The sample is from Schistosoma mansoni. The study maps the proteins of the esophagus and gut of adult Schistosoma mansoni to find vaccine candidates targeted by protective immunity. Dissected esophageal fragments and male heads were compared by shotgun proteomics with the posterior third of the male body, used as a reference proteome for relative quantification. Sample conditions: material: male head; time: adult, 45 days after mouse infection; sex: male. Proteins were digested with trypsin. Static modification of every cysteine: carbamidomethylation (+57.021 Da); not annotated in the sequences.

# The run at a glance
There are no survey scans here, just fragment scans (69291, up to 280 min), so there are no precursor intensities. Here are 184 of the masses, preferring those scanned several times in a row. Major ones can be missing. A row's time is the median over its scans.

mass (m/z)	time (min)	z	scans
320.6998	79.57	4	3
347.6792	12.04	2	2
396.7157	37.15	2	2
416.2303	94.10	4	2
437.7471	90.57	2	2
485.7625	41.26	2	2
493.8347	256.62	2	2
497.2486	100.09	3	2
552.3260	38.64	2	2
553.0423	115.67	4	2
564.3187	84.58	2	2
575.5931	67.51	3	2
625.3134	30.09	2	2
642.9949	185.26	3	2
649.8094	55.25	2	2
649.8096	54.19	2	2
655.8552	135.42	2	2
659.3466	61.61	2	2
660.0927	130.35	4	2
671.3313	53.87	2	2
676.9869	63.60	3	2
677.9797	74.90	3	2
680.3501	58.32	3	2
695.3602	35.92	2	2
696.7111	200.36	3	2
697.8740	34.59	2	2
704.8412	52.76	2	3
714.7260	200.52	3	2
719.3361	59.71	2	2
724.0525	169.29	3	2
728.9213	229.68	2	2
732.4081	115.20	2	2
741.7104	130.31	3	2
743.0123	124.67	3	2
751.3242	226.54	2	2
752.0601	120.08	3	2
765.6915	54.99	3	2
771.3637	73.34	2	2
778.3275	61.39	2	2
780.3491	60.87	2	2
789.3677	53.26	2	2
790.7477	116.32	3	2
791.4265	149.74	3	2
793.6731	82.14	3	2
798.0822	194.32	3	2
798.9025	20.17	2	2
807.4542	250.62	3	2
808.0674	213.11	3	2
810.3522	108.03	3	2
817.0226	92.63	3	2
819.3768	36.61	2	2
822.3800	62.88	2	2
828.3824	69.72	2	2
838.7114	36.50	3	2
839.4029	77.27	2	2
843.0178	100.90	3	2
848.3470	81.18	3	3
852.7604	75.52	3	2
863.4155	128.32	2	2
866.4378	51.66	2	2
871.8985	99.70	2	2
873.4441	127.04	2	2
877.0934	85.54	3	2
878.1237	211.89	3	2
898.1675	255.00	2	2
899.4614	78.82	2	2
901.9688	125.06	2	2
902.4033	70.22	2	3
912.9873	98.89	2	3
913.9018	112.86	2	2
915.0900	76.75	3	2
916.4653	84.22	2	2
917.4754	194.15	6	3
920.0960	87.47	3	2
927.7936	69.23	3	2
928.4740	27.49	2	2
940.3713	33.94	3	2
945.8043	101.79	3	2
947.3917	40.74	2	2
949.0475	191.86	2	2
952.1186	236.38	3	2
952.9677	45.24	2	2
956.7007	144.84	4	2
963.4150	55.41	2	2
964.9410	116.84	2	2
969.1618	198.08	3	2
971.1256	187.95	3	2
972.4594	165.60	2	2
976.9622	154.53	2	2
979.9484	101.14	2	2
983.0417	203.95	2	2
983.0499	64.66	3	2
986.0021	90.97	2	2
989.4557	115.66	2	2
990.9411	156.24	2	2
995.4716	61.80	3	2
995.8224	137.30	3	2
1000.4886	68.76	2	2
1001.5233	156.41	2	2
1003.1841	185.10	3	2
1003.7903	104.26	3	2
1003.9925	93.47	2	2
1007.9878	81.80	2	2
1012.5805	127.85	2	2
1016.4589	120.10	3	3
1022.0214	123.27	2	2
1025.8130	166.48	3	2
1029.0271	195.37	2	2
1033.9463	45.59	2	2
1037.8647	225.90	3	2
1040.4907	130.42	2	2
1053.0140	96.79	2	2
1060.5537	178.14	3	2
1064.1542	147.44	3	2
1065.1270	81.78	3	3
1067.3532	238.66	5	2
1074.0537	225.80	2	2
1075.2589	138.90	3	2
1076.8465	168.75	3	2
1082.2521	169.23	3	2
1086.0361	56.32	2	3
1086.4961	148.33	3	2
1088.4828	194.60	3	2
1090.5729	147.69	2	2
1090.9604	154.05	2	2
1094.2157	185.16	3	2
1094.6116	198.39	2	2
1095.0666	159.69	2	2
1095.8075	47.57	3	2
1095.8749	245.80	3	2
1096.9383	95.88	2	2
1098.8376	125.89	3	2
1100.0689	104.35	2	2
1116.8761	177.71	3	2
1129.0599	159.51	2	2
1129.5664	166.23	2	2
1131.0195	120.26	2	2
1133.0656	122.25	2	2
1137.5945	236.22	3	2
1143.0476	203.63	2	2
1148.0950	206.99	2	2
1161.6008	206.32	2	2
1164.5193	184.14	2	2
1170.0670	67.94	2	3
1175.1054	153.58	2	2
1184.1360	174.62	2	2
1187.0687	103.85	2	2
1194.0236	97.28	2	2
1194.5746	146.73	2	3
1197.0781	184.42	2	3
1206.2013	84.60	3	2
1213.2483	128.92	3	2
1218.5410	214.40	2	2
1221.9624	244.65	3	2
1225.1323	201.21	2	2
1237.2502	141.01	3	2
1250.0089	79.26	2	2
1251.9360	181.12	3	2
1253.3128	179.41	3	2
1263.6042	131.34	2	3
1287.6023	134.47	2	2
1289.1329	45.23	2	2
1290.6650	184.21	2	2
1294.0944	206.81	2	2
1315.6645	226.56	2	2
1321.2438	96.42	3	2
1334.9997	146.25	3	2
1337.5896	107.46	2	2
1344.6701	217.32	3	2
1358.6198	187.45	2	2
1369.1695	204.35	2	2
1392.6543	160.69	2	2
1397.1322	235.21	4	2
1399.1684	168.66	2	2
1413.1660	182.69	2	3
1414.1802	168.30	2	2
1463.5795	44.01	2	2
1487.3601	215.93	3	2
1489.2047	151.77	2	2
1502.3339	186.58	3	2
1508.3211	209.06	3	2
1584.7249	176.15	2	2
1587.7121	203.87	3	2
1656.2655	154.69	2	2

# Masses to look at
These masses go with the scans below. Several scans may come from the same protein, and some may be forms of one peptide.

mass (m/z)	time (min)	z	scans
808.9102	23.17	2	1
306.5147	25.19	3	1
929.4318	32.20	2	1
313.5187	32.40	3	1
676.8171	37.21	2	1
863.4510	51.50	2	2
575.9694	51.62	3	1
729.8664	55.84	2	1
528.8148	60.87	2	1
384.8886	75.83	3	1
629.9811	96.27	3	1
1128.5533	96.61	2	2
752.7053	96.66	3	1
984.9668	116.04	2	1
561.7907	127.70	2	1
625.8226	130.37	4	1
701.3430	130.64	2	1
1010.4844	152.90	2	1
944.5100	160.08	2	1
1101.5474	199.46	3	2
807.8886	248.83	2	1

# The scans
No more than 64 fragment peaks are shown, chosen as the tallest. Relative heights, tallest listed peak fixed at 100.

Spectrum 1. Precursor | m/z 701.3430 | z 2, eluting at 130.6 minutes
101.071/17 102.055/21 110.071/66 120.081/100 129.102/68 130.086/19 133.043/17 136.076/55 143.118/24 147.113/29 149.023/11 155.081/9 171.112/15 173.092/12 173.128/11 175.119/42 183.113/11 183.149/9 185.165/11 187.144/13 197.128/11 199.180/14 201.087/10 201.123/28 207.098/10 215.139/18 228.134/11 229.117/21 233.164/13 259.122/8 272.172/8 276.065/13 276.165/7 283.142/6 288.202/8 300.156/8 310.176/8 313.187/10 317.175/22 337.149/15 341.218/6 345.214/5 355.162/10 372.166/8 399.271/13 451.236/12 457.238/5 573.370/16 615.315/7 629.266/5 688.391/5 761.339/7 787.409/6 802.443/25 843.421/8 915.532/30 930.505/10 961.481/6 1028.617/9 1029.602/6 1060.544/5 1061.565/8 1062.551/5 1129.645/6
Identified fragments: 120.081 (imm F), 129.102 (y1-18), 130.086 (y1-17), 133.043 (imm C(cam)), 136.076 (imm Y), 143.118 (a2), 147.113 (y1), 171.112 (b2), 300.156 (int. LDA), 310.176 (y2), 457.238 (y3), 615.315 (y5), 843.421 (y7)
Assignment: AVCDILDASFYK
Est. probability: 99%
Source protein: Nuclear cap-binding protein subunit 2 (A0A3Q0KS65)

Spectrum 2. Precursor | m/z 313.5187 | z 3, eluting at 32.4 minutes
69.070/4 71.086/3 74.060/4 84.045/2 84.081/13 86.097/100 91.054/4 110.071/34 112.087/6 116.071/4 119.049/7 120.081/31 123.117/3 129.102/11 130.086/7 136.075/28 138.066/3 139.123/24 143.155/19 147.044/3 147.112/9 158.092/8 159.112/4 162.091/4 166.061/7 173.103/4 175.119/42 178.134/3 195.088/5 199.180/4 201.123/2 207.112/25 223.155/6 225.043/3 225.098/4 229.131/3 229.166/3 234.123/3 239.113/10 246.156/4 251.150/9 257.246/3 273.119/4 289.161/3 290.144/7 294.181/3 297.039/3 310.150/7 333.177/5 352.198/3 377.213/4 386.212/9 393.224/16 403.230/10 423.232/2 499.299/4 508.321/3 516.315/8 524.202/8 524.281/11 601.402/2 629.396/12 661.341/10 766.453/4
Identified fragments: 74.060 (imm T), 86.097 (imm L/I), 110.071 (imm H), 112.087 (imm R-17), 158.092 (y1-17), 175.119 (y1), 273.119 (y2-17), 290.144 (y2), 310.150 (b3), 352.198 (int. THL), 403.230 (y3), 423.232 (b4), 516.315 (y4), 629.396 (y5), 766.453 (y6)
Assignment: ATHLLLDR
Est. probability: 99%
Source protein: NADH dehydrogenase [ubiquinone] 1 alpha subcomplex assembly factor 3 (G4VCG3)

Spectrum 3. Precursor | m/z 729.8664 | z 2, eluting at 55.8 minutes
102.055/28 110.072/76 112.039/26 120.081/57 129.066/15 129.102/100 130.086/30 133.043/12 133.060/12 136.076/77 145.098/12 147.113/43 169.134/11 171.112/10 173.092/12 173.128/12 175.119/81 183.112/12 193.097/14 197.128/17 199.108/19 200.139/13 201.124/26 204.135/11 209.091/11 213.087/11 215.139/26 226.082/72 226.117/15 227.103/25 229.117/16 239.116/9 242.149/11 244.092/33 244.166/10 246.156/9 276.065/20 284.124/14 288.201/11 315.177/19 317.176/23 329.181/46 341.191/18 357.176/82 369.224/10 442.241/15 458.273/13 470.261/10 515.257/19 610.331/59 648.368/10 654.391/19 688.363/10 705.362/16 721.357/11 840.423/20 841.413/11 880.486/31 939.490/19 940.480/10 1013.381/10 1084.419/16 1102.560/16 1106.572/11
Identified fragments: 102.055 (a1), 110.072 (imm H), 129.102 (y1-18), 130.086 (y1-17), 136.076 (imm Y), 145.098 (int. AT-28), 147.113 (y1), 173.092 (int. AT), 173.128 (int. VT-28), 183.112 (int. VT-18), 199.108 (int. EP-28), 201.124 (int. VT), 204.135 (y2), 209.091 (int. EP-18), 226.082 (b2-18), 227.103 (int. EP), 239.116 (int. TH), 244.092 (b2), 329.181 (a3), 341.191 (y3), 357.176 (b3), 442.241 (y4), 610.331 (y6), 721.357 (precursor-17^2+), 840.423 (y8), 939.490 (y9), 1102.560 (y10)
Assignment: (+42.01)-SNIYVTEPATHGK
Est. probability: 99%
Source protein: Spliceosome-associated protein CWC27 homolog (A0A3Q0KIH3)

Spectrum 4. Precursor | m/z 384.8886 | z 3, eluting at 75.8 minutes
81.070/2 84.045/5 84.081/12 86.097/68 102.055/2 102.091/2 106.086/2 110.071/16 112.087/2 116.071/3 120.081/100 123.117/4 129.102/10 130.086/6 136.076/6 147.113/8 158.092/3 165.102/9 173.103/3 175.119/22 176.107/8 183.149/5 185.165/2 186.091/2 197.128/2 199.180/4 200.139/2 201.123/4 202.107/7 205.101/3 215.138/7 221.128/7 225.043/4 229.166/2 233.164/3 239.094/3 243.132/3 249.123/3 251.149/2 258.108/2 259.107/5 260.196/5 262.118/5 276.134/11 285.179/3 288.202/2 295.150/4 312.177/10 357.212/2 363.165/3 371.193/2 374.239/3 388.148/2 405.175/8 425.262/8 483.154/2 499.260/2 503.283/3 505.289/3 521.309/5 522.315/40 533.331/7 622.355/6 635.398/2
Identified fragments: 84.045 (imm E-18), 86.097 (imm L/I), 102.055 (imm E), 110.071 (imm H), 112.087 (imm R-17), 120.081 (imm F), 158.092 (y1-17), 175.119 (y1), 215.138 (int. EL-28), 243.132 (int. EL), 251.149 (int. IH), 258.108 (int. QE), 259.107 (b2-17), 276.134 (b2), 295.150 (y2-17), 312.177 (y2), 371.193 (int. QEL), 388.148 (b3-17), 405.175 (b3), 425.262 (y3), 505.289 (y4-17), 522.315 (y4), 635.398 (y5)
Assignment: FQELIPIHR
Est. probability: 99%
Source protein: 5-demethoxyubiquinone hydroxylase, mitochondrial (G4VRU9)

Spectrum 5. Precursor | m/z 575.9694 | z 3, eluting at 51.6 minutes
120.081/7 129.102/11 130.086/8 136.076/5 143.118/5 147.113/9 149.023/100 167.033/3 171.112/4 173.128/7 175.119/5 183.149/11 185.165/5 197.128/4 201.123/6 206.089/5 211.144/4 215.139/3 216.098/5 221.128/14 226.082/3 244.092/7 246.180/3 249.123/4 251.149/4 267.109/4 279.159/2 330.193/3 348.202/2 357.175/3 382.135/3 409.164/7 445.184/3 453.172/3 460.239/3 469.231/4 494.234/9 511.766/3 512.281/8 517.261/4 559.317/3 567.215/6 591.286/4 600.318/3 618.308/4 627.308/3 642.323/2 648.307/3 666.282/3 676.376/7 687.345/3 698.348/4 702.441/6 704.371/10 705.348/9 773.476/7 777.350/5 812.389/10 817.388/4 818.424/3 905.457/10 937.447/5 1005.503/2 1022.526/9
Identified fragments: 129.102 (y1-18), 130.086 (y1-17), 147.113 (y1), 216.098 (a2), 226.082 (b2-18), 244.092 (b2), 246.180 (y2), 348.202 (int. IHP), 357.175 (b3), 382.135 (int. DHE), 453.172 (int. ADHE), 494.234 (b4), 511.766 (y9^2+), 512.281 (y4), 591.286 (b5), 627.308 (y5), 648.307 (int. PLNADH), 676.376 (a6), 687.345 (b6-17), 698.348 (y6), 704.371 (b6), 812.389 (y7), 1005.503 (y9-17), 1022.526 (y9)
Assignment: NEIHPIPLNADHEVK
Est. probability: 99%
Source protein: dihydropyrimidinase (A0A3Q0KUM2)

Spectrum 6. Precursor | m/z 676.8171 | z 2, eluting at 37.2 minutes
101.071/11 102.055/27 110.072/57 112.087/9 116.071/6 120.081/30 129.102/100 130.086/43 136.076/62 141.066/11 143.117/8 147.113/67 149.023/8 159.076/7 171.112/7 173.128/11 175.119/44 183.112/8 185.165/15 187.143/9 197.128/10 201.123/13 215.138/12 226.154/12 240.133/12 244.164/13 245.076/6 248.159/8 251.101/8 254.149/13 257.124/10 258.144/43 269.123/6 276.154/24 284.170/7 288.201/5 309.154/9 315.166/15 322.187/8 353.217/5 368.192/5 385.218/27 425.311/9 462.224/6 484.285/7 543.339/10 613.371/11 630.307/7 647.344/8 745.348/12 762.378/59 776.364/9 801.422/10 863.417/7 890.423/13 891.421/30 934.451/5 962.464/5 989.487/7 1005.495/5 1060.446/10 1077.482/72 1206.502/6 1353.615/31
Identified fragments: 102.055 (imm E), 112.087 (imm R-17), 129.102 (y1-18), 130.086 (y1-17), 136.076 (imm Y), 147.113 (y1), 245.076 (int. DE), 258.144 (y2-18), 276.154 (y2), 368.192 (b3-17), 385.218 (b3), 462.224 (y4), 484.285 (b4), 647.344 (b5), 745.348 (b6-17), 762.378 (b6), 891.421 (b7), 962.464 (b8), 1060.446 (b9-17), 1077.482 (b9)
Assignment: RLDVYDEADEK
Est. probability: 99%
Source protein: NADH dehydrogenase [ubiquinone] 1 alpha subcomplex assembly factor 3 (G4VCG3)

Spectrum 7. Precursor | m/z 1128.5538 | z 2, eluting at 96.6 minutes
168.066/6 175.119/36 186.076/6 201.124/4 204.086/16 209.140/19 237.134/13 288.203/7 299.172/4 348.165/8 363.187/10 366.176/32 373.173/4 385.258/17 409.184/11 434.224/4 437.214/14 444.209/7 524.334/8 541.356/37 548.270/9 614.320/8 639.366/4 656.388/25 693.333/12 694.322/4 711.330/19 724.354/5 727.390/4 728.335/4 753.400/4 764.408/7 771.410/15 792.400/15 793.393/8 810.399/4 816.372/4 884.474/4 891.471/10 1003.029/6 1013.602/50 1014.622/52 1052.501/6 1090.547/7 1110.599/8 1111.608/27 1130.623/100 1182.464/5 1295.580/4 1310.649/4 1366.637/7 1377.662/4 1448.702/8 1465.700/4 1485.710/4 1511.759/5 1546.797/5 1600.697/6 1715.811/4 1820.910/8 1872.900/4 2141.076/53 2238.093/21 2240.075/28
Identified fragments: 175.119 (y1), 201.124 (a2), 288.203 (y2), 299.172 (int. AQV), 348.165 (b3-18), 366.176 (b3), 385.258 (y3), 437.214 (b4), 524.334 (y4-17), 541.356 (y4), 656.388 (y5), 728.335 (b7), 753.400 (y6-18), 771.410 (y6), 1310.649 (y12-18), 1485.710 (b15), 1511.759 (y14-17), 2141.076 (y20)
Assignment: DLHASGFSLSGAQVDDDRPIR
Est. probability: 99%
Source protein: dihydropyrimidinase (A0A3Q0KUM2)

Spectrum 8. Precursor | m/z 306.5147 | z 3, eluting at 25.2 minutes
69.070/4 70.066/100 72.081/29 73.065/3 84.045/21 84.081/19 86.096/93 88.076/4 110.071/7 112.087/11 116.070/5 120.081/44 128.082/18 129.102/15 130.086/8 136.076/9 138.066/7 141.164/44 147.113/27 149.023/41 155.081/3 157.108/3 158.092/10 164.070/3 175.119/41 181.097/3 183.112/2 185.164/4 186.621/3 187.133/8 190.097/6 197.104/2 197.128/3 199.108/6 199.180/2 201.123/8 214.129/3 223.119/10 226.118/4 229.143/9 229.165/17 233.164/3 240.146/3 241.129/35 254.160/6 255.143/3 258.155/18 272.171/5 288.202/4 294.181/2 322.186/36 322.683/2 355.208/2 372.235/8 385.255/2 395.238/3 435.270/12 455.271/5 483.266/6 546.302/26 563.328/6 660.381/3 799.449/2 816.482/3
Identified fragments: 70.066 (imm P), 84.045 (imm Q-17), 86.096 (imm L/I), 112.087 (imm R-17), 120.081 (imm F), 157.108 (y1-18), 158.092 (y1-17), 175.119 (y1), 226.118 (int. PQ), 240.146 (b2-18), 241.129 (b2-17), 254.160 (int. RP), 258.155 (b2), 322.186 (y2), 355.208 (b3), 435.270 (y3), 455.271 (a4), 483.266 (b4), 546.302 (y4-17), 563.328 (y4), 660.381 (y5), 799.449 (y6-17), 816.482 (y6)
Assignment: TRPQLFR
Est. probability: 99%
Source protein: NADH dehydrogenase [ubiquinone] 1 beta subcomplex subunit 3 (G4VBY8)

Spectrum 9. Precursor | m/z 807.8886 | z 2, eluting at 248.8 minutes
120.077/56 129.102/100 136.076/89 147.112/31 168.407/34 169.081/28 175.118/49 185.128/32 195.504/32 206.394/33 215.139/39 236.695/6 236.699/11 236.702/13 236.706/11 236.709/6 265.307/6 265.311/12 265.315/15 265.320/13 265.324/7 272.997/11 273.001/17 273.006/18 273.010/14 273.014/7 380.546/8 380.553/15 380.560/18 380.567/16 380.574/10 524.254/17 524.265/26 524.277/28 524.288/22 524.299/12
Identified fragments: -
Assignment: unassigned

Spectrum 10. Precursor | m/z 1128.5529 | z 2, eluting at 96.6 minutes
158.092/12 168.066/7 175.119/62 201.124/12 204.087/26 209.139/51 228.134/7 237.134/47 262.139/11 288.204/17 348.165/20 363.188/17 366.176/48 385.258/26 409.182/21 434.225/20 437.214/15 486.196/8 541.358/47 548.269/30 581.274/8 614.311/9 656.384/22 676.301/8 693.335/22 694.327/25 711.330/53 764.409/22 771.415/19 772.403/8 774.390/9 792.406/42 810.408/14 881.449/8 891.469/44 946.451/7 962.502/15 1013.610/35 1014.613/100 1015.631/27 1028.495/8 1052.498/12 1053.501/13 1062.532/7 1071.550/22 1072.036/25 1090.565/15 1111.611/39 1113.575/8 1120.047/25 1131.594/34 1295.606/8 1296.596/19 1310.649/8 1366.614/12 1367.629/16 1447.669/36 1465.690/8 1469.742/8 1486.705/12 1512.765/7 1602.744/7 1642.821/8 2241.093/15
Same precursor as scan 7 and at about the same time. Shared peaks include that scan's b3, b4, y1, y2, y3, y4, y5 and y6.
Identified fragments: 158.092 (y1-17), 175.119 (y1), 201.124 (a2), 288.204 (y2), 348.165 (b3-18), 366.176 (b3), 385.258 (y3), 437.214 (b4), 541.358 (y4), 581.274 (b6), 656.384 (y5), 771.415 (y6), 1062.532 (y20-17^2+), 1113.575 (y9), 1120.047 (precursor-17^2+), 1310.649 (y12-18)
Assignment: DLHASGFSLSGAQVDDDRPIR
Est. probability: 99%
Source protein: dihydropyrimidinase (A0A3Q0KUM2)

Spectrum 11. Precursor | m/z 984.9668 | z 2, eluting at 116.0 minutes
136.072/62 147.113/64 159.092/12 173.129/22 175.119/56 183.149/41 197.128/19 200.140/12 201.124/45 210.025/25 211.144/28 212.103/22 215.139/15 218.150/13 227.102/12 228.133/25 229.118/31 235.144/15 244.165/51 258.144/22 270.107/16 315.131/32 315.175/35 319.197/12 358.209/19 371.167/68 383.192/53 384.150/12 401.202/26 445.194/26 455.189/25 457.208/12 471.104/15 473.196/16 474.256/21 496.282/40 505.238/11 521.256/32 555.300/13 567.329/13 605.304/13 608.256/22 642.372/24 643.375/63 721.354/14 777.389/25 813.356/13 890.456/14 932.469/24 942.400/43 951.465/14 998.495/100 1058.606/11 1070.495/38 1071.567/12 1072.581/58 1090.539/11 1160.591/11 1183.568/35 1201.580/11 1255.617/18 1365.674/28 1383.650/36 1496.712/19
Identified fragments: 147.113 (y1), 200.140 (y2-18), 201.124 (y2-17), 218.150 (y2), 315.131 (b3), 319.197 (y3), 384.150 (b4-18), 401.202 (int. ESAI), 455.189 (b5-18), 473.196 (b5), 521.256 (y5), 813.356 (y7), 942.400 (y8), 1070.495 (y9), 1183.568 (y10), 1365.674 (y12-18), 1383.650 (y12)
Assignment: NAESAIEALKEYESDTAK
Est. probability: 90%
Source protein: Calcium-transporting ATPase (SMA1, Q27779)

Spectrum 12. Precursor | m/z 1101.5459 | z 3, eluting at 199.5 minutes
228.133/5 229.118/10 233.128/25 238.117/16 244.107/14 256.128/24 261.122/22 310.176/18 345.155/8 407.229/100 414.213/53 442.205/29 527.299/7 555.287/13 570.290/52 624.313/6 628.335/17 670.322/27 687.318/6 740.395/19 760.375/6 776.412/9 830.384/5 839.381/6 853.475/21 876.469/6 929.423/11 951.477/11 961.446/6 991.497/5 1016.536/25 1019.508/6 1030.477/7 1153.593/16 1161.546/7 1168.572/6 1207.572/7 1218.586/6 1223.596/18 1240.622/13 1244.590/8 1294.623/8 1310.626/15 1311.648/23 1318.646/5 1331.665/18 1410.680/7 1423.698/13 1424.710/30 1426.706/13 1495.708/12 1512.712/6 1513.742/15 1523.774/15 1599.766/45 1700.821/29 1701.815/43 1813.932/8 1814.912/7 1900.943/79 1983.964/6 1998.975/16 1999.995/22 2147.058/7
Identified fragments: 228.133 (b3), 229.118 (int. LD), 233.128 (int. YP-28), 238.117 (int. PTG-18), 244.107 (int. GW), 256.128 (int. PTG), 261.122 (int. YP), 310.176 (y2), 345.155 (int. TGW), 407.229 (y3), 414.213 (int. HYL), 442.205 (int. PTGW), 555.287 (int. PTGWL), 570.290 (y4), 740.395 (y6), 853.475 (y7), 991.497 (y18-18^2+), 1016.536 (y8), 1153.593 (y9), 1223.596 (y10-17), 1240.622 (y10), 1294.623 (y11-17), 1310.626 (b26^2+), 1311.648 (y11), 1410.680 (y25^2+), 1495.708 (y13-17), 1512.712 (y13), 1599.766 (y14), 1700.821 (y15), 1701.815 (y15 iso1), 1813.932 (y16), 1900.943 (y17), 1999.995 (y18), 2147.058 (y19)
Assignment: AGVPTGWLDASTFVSLTSSNASHYLGLYPYK
Est. probability: 99%
Source protein: dihydropyrimidinase (A0A3Q0KUM2)

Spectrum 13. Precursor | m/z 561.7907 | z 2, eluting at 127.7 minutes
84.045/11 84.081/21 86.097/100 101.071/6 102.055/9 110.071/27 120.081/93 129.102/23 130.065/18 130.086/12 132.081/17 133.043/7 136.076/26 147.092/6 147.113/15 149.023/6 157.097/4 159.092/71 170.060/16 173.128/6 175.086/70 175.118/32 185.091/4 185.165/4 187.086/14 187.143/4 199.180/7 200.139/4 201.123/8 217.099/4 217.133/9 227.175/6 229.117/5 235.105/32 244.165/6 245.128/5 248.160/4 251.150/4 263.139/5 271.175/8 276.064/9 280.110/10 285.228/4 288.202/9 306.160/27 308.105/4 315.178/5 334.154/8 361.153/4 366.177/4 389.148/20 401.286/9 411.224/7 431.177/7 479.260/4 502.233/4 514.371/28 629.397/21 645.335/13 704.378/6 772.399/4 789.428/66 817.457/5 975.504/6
Identified fragments: 86.097 (imm L/I), 120.081 (imm F), 133.043 (imm C(cam)), 159.092 (imm W), 175.118 (y1), 199.180 (int. II-28), 201.123 (int. DI-28), 227.175 (int. II), 229.117 (int. DI), 271.175 (y2-17), 276.064 (int. CD), 288.202 (y2), 306.160 (a2), 334.154 (b2), 389.148 (int. CDI), 401.286 (y3), 502.233 (int. CDII), 514.371 (y4), 629.397 (y5), 772.399 (y6-17), 789.428 (y6), 975.504 (y7)
Assignment: FWCDIIIR
Est. probability: 99%
Source protein: dihydropyrimidinase (A0A3Q0KUM2)

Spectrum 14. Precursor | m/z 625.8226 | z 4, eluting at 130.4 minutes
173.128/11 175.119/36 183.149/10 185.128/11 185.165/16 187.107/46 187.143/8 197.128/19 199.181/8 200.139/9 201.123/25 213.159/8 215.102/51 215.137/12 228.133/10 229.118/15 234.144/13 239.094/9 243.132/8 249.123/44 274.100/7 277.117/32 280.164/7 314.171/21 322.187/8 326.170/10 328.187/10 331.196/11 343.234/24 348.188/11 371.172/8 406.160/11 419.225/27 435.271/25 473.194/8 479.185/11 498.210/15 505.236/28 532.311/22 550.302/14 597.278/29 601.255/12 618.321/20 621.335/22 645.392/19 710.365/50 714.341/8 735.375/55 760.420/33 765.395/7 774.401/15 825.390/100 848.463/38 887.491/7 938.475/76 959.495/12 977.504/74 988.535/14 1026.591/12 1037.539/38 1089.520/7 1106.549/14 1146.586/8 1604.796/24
Identified fragments: 175.119 (y1), 183.149 (a2), 505.236 (y4), 618.321 (y5), 765.395 (y6)
Assignment: LPVEVMSTHHAIGTFNFLNSER as its M+1 isotope
Est. probability: 55%
Source protein: NADH dehydrogenase [ubiquinone] 1 alpha subcomplex assembly factor 3 (G4VCG3), if the peptide is right

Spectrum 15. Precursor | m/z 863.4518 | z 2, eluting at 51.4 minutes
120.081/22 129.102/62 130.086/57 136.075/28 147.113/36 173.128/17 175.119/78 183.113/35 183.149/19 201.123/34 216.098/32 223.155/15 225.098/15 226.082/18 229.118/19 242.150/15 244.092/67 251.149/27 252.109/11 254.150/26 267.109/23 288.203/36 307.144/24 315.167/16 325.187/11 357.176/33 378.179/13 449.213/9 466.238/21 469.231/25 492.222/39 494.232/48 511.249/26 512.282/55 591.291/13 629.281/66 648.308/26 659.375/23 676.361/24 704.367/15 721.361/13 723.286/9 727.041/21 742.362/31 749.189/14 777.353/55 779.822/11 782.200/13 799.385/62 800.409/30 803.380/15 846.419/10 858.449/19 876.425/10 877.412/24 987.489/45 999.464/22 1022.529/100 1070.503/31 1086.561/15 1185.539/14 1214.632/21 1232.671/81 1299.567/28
Same neutral mass as scan 5, at another charge and at about the same time. Shared peaks include scan 5's b2, b3, b4, b5, b6, y1, y4 and y9.
Identified fragments: 129.102 (y1-18), 130.086 (y1-17), 147.113 (y1), 216.098 (a2), 226.082 (b2-18), 244.092 (b2), 325.187 (int. PLN), 357.176 (b3), 466.238 (a4), 494.232 (b4), 511.249 (int. PLNAD), 512.282 (y4), 591.291 (b5), 648.308 (int. PLNADH), 676.361 (y12-18^2+), 704.367 (b6), 1022.529 (y9), 1214.632 (b11), 1232.671 (y11)
Assignment: NEIHPIPLNADHEVK
Est. probability: 99%
Source protein: dihydropyrimidinase (A0A3Q0KUM2)

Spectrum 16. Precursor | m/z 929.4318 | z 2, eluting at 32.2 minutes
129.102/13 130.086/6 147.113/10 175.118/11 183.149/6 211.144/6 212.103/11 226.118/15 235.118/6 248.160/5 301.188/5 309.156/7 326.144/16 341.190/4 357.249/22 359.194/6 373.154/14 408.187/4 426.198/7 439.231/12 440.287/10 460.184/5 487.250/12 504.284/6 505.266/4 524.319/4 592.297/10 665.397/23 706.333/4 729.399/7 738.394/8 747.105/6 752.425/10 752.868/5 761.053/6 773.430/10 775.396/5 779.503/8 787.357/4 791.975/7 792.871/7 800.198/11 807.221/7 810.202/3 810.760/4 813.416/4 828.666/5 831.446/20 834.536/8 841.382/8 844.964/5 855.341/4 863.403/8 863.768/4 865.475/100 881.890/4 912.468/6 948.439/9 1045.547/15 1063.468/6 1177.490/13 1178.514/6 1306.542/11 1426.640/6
Identified fragments: 129.102 (y1-18), 130.086 (y1-17), 147.113 (y1), 183.149 (a2), 211.144 (b2), 248.160 (y2), 359.194 (y3-17), 439.231 (b4), 487.250 (y4-18), 505.266 (y4), 592.297 (y5), 706.333 (y6), 948.439 (y8), 1063.468 (y9), 1177.490 (y10), 1306.542 (y11)
Assignment: IPNNLENN(+0.98)NQNSEQTK
Est. probability: 90%
Source protein: dihydropyrimidinase (A0A3Q0KUM2)

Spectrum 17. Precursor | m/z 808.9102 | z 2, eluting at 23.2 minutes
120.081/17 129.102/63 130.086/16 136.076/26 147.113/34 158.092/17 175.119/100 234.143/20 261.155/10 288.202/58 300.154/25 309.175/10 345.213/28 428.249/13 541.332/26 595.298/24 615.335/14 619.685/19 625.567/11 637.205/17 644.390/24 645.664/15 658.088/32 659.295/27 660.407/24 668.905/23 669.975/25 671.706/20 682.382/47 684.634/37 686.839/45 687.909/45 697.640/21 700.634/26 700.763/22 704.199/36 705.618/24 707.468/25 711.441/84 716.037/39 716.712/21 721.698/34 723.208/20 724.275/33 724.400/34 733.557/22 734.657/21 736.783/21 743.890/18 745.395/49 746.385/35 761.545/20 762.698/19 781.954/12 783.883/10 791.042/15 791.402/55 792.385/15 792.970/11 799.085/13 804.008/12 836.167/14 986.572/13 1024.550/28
Identified fragments: -
Assignment: no confident match

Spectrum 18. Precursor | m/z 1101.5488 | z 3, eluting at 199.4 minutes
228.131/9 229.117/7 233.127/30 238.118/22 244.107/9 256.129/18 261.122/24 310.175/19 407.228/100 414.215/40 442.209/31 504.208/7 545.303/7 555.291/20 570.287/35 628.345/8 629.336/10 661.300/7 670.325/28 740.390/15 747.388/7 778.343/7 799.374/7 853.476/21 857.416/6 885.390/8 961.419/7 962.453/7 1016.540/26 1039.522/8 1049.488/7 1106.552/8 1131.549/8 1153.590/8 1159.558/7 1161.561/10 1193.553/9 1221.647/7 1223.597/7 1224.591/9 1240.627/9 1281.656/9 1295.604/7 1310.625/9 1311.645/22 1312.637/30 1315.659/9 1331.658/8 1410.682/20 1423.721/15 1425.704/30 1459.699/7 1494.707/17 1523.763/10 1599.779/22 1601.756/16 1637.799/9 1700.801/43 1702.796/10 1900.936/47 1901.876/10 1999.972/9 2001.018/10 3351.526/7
The same precursor as scan 12 and at about the same time. The peaks in common include that scan's y9, y10, y11, y14, y15, y17, y18 and y25^2+.
Identified fragments: 228.131 (b3), 229.117 (int. LD), 233.127 (int. YP-28), 238.118 (int. PTG-18), 244.107 (int. GW), 256.129 (int. PTG), 261.122 (int. YP), 310.175 (y2), 407.228 (y3), 555.291 (int. PTGWL), 570.287 (y4), 740.390 (y6), 853.476 (y7), 1016.540 (y8), 1153.590 (y9), 1159.558 (y21-17^2+), 1223.597 (y10-17), 1224.591 (y10-17 iso1), 1240.627 (y10), 1310.625 (b26^2+), 1311.645 (y11), 1312.637 (y11 iso1), 1410.682 (y25^2+), 1425.704 (y12), 1494.707 (y13-18), 1599.779 (y14), 1700.801 (y15), 1900.936 (y17), 1999.972 (y18)
Assignment: AGVPTGWLDASTFVSLTSSNASHYLGLYPYK
Est. probability: 99%
Source protein: dihydropyrimidinase (A0A3Q0KUM2)

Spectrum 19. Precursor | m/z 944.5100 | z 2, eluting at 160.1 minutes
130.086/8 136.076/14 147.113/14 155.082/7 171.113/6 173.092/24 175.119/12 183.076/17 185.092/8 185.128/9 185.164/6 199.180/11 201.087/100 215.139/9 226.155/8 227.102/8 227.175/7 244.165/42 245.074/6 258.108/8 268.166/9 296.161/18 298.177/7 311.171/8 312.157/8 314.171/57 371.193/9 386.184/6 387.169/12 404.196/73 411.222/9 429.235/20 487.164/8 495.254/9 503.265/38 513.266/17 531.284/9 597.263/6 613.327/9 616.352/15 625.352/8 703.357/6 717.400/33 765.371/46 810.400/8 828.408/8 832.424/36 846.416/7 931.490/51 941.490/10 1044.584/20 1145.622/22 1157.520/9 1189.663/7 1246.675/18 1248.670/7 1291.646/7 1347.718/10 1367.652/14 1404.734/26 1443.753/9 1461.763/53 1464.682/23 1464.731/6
Identified fragments: 130.086 (y1-17), 147.113 (y1), 171.113 (int. LG), 173.092 (a2), 183.076 (b2-18), 185.128 (int. AL), 199.180 (int. LL-28), 201.087 (b2), 215.139 (int. TI), 226.155 (y2-18), 227.175 (int. LL), 244.165 (y2), 296.161 (b3-18), 314.171 (b3), 386.184 (y3-18), 387.169 (y3-17), 404.196 (y3), 429.235 (int. TIVD), 503.265 (y4), 616.352 (y5), 717.400 (y6), 832.424 (y7), 931.490 (y8), 1044.584 (y9), 1145.622 (y10), 1246.675 (y11), 1347.718 (y12), 1404.734 (y13), 1443.753 (y14-18), 1461.763 (y14)
Assignment: EALLGGTTTIVDTIVCPK
Est. probability: 99%
Source protein: dihydropyrimidinase (A0A3Q0KUM2)

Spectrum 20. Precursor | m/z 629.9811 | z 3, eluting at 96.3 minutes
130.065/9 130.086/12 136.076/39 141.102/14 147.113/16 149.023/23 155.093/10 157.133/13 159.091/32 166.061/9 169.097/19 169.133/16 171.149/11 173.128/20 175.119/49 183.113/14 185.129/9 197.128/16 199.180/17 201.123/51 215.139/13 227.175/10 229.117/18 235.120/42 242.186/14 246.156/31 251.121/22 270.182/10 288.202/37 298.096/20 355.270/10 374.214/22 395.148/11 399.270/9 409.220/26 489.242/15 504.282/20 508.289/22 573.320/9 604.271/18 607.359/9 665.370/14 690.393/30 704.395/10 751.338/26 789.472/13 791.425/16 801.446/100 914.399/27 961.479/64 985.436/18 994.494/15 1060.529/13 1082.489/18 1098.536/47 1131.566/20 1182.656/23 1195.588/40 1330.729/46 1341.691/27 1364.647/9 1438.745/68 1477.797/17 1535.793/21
Identified fragments: -
Assignment: unknown
Seems to contain ions of: LKIPPPIHQFSQTLDR (3+), giving 175.119 (y1), 242.186 (b2), 355.270 (b3), 994.494 (y8), 1341.691 (y11), 1438.745 (y12), 1535.793 (y13)

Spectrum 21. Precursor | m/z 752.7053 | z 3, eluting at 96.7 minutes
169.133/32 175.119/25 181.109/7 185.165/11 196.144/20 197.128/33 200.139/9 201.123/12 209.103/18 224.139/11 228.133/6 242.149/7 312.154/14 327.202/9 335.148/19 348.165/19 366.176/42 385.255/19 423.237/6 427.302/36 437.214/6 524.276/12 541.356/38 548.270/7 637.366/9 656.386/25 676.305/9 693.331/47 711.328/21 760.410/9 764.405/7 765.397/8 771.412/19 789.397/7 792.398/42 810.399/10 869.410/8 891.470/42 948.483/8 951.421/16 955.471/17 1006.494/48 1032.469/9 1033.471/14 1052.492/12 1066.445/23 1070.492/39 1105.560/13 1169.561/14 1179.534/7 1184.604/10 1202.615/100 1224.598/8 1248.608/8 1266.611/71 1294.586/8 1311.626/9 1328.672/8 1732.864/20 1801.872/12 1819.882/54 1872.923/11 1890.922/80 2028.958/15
Same neutral mass as scan 7, at another charge and at about the same time. The peaks in common include that scan's b3, b4, y1, y3, y4, y5 and y6.
Identified fragments: 175.119 (y1), 201.123 (a2), 348.165 (b3-18), 366.176 (b3), 385.255 (y3), 437.214 (b4), 541.356 (y4), 656.386 (y5), 771.412 (y6), 869.410 (y7-17), 1184.604 (y10), 1224.598 (y11-17), 1311.626 (y12-17), 1328.672 (y12), 1732.864 (y16), 1801.872 (y17-18), 1819.882 (y17), 1872.923 (y18-18), 1890.922 (y18)
Assignment: DLHASGFSLSGAQVDDDRPIR
Est. probability: 99%
Source protein: dihydropyrimidinase (A0A3Q0KUM2)

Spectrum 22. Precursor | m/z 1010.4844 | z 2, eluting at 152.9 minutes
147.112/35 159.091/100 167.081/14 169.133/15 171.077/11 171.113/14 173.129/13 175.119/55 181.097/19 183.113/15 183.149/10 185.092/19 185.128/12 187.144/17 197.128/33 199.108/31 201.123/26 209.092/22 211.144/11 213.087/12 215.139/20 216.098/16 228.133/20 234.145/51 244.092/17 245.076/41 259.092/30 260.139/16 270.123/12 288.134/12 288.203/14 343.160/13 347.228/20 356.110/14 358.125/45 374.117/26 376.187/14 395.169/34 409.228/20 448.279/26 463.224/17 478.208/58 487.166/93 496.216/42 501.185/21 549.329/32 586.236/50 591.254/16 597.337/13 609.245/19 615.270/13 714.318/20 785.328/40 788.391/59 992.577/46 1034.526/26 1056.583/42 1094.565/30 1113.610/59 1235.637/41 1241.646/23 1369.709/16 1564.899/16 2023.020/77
Identified fragments: 147.112 (y1), 159.091 (imm W), 199.108 (a2), 209.092 (b2-18), 234.145 (y2), 347.228 (y3), 395.169 (b3-18), 448.279 (y4), 496.216 (b4-18), 549.329 (y5), 1034.526 (y9)
Assignment: EPWTMNNLNEELTTISK
Est. probability: 90%
Source protein: dihydropyrimidinase (A0A3Q0KUM2)

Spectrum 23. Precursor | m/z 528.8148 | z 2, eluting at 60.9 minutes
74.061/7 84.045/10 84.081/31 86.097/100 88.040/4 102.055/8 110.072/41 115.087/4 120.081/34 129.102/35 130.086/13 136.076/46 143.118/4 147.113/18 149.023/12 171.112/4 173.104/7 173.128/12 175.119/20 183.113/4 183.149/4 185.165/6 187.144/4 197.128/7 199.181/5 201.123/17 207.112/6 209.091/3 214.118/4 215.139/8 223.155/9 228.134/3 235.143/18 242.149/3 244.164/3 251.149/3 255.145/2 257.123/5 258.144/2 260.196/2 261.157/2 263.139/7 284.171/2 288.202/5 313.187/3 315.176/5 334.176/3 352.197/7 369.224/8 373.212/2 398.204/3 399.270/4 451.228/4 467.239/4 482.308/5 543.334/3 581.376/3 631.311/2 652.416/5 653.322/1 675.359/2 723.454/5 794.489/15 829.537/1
Identified fragments: 86.097 (imm L/I), 136.076 (imm Y), 175.119 (y1), 214.118 (int. AAA), 235.143 (a2), 242.149 (int. VAA), 255.145 (y2-17), 263.139 (b2), 313.187 (int. VAAA), 334.176 (b3), 352.197 (y3-17), 369.224 (y3), 482.308 (y4), 581.376 (y5), 652.416 (y6), 723.454 (y7), 794.489 (y8)
Assignment: YVAAAVIPPR
Est. probability: 99%
Source protein: NADH dehydrogenase [ubiquinone] 1 alpha subcomplex assembly factor 3 (G4VCG3)

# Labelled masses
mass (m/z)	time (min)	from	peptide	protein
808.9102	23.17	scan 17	unknown	-
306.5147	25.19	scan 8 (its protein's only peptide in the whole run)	TRPQLFR	NADH dehydrogenase [ubiquinone] 1 beta subcomplex subunit 3 (G4VBY8) (rests on one peptide)
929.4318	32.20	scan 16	IPNNLENN(+0.98)NQNSEQTK	dihydropyrimidinase (A0A3Q0KUM2)
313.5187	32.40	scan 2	ATHLLLDR	NADH dehydrogenase [ubiquinone] 1 alpha subcomplex assembly factor 3 (G4VCG3)
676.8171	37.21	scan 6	RLDVYDEADEK	NADH dehydrogenase [ubiquinone] 1 alpha subcomplex assembly factor 3 (G4VCG3)
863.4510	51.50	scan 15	NEIHPIPLNADHEVK	dihydropyrimidinase (A0A3Q0KUM2)
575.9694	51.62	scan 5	NEIHPIPLNADHEVK	dihydropyrimidinase (A0A3Q0KUM2)
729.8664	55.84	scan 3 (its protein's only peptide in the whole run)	(+42.01)-SNIYVTEPATHGK	Spliceosome-associated protein CWC27 homolog (A0A3Q0KIH3) (rests on one peptide)
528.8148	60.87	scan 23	YVAAAVIPPR	NADH dehydrogenase [ubiquinone] 1 alpha subcomplex assembly factor 3 (G4VCG3)
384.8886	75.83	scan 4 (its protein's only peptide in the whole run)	FQELIPIHR	5-demethoxyubiquinone hydroxylase, mitochondrial (G4VRU9) (rests on one peptide)
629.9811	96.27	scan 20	unknown	-
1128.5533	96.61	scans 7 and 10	DLHASGFSLSGAQVDDDRPIR	dihydropyrimidinase (A0A3Q0KUM2)
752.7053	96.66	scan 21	DLHASGFSLSGAQVDDDRPIR	dihydropyrimidinase (A0A3Q0KUM2)
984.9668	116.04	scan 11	NAESAIEALKEYESDTAK	SMA1
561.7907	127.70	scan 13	FWCDIIIR	dihydropyrimidinase (A0A3Q0KUM2)
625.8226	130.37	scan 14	LPVEVMSTHHAIGTFNFLNSER as its M+1 isotope (uncertain)	NADH dehydrogenase [ubiquinone] 1 alpha subcomplex assembly factor 3 (G4VCG3), if the peptide is right
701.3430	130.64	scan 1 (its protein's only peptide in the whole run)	AVCDILDASFYK	Nuclear cap-binding protein subunit 2 (A0A3Q0KS65) (rests on one peptide)
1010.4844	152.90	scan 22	EPWTMNNLNEELTTISK	dihydropyrimidinase (A0A3Q0KUM2)
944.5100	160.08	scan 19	EALLGGTTTIVDTIVCPK	dihydropyrimidinase (A0A3Q0KUM2)
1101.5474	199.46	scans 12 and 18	AGVPTGWLDASTFVSLTSSNASHYLGLYPYK	dihydropyrimidinase (A0A3Q0KUM2)
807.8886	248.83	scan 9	unknown	-

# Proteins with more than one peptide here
- Scans 2, 6 and 23: 3 peptides of NADH dehydrogenase [ubiquinone] 1 alpha subcomplex assembly factor 3 (G4VCG3). These scans cover residues 157-185 of its 239 residues. Scan 14 may belong here too.
- Scans 5, 7, 10, 12, 13, 15, 16, 18, 19, 21 and 22: 7 peptides of dihydropyrimidinase (A0A3Q0KUM2). These scans cover residues 26-40, 143-160, 180-187, 383-413, 515-547 and 570-590 of its 606 residues.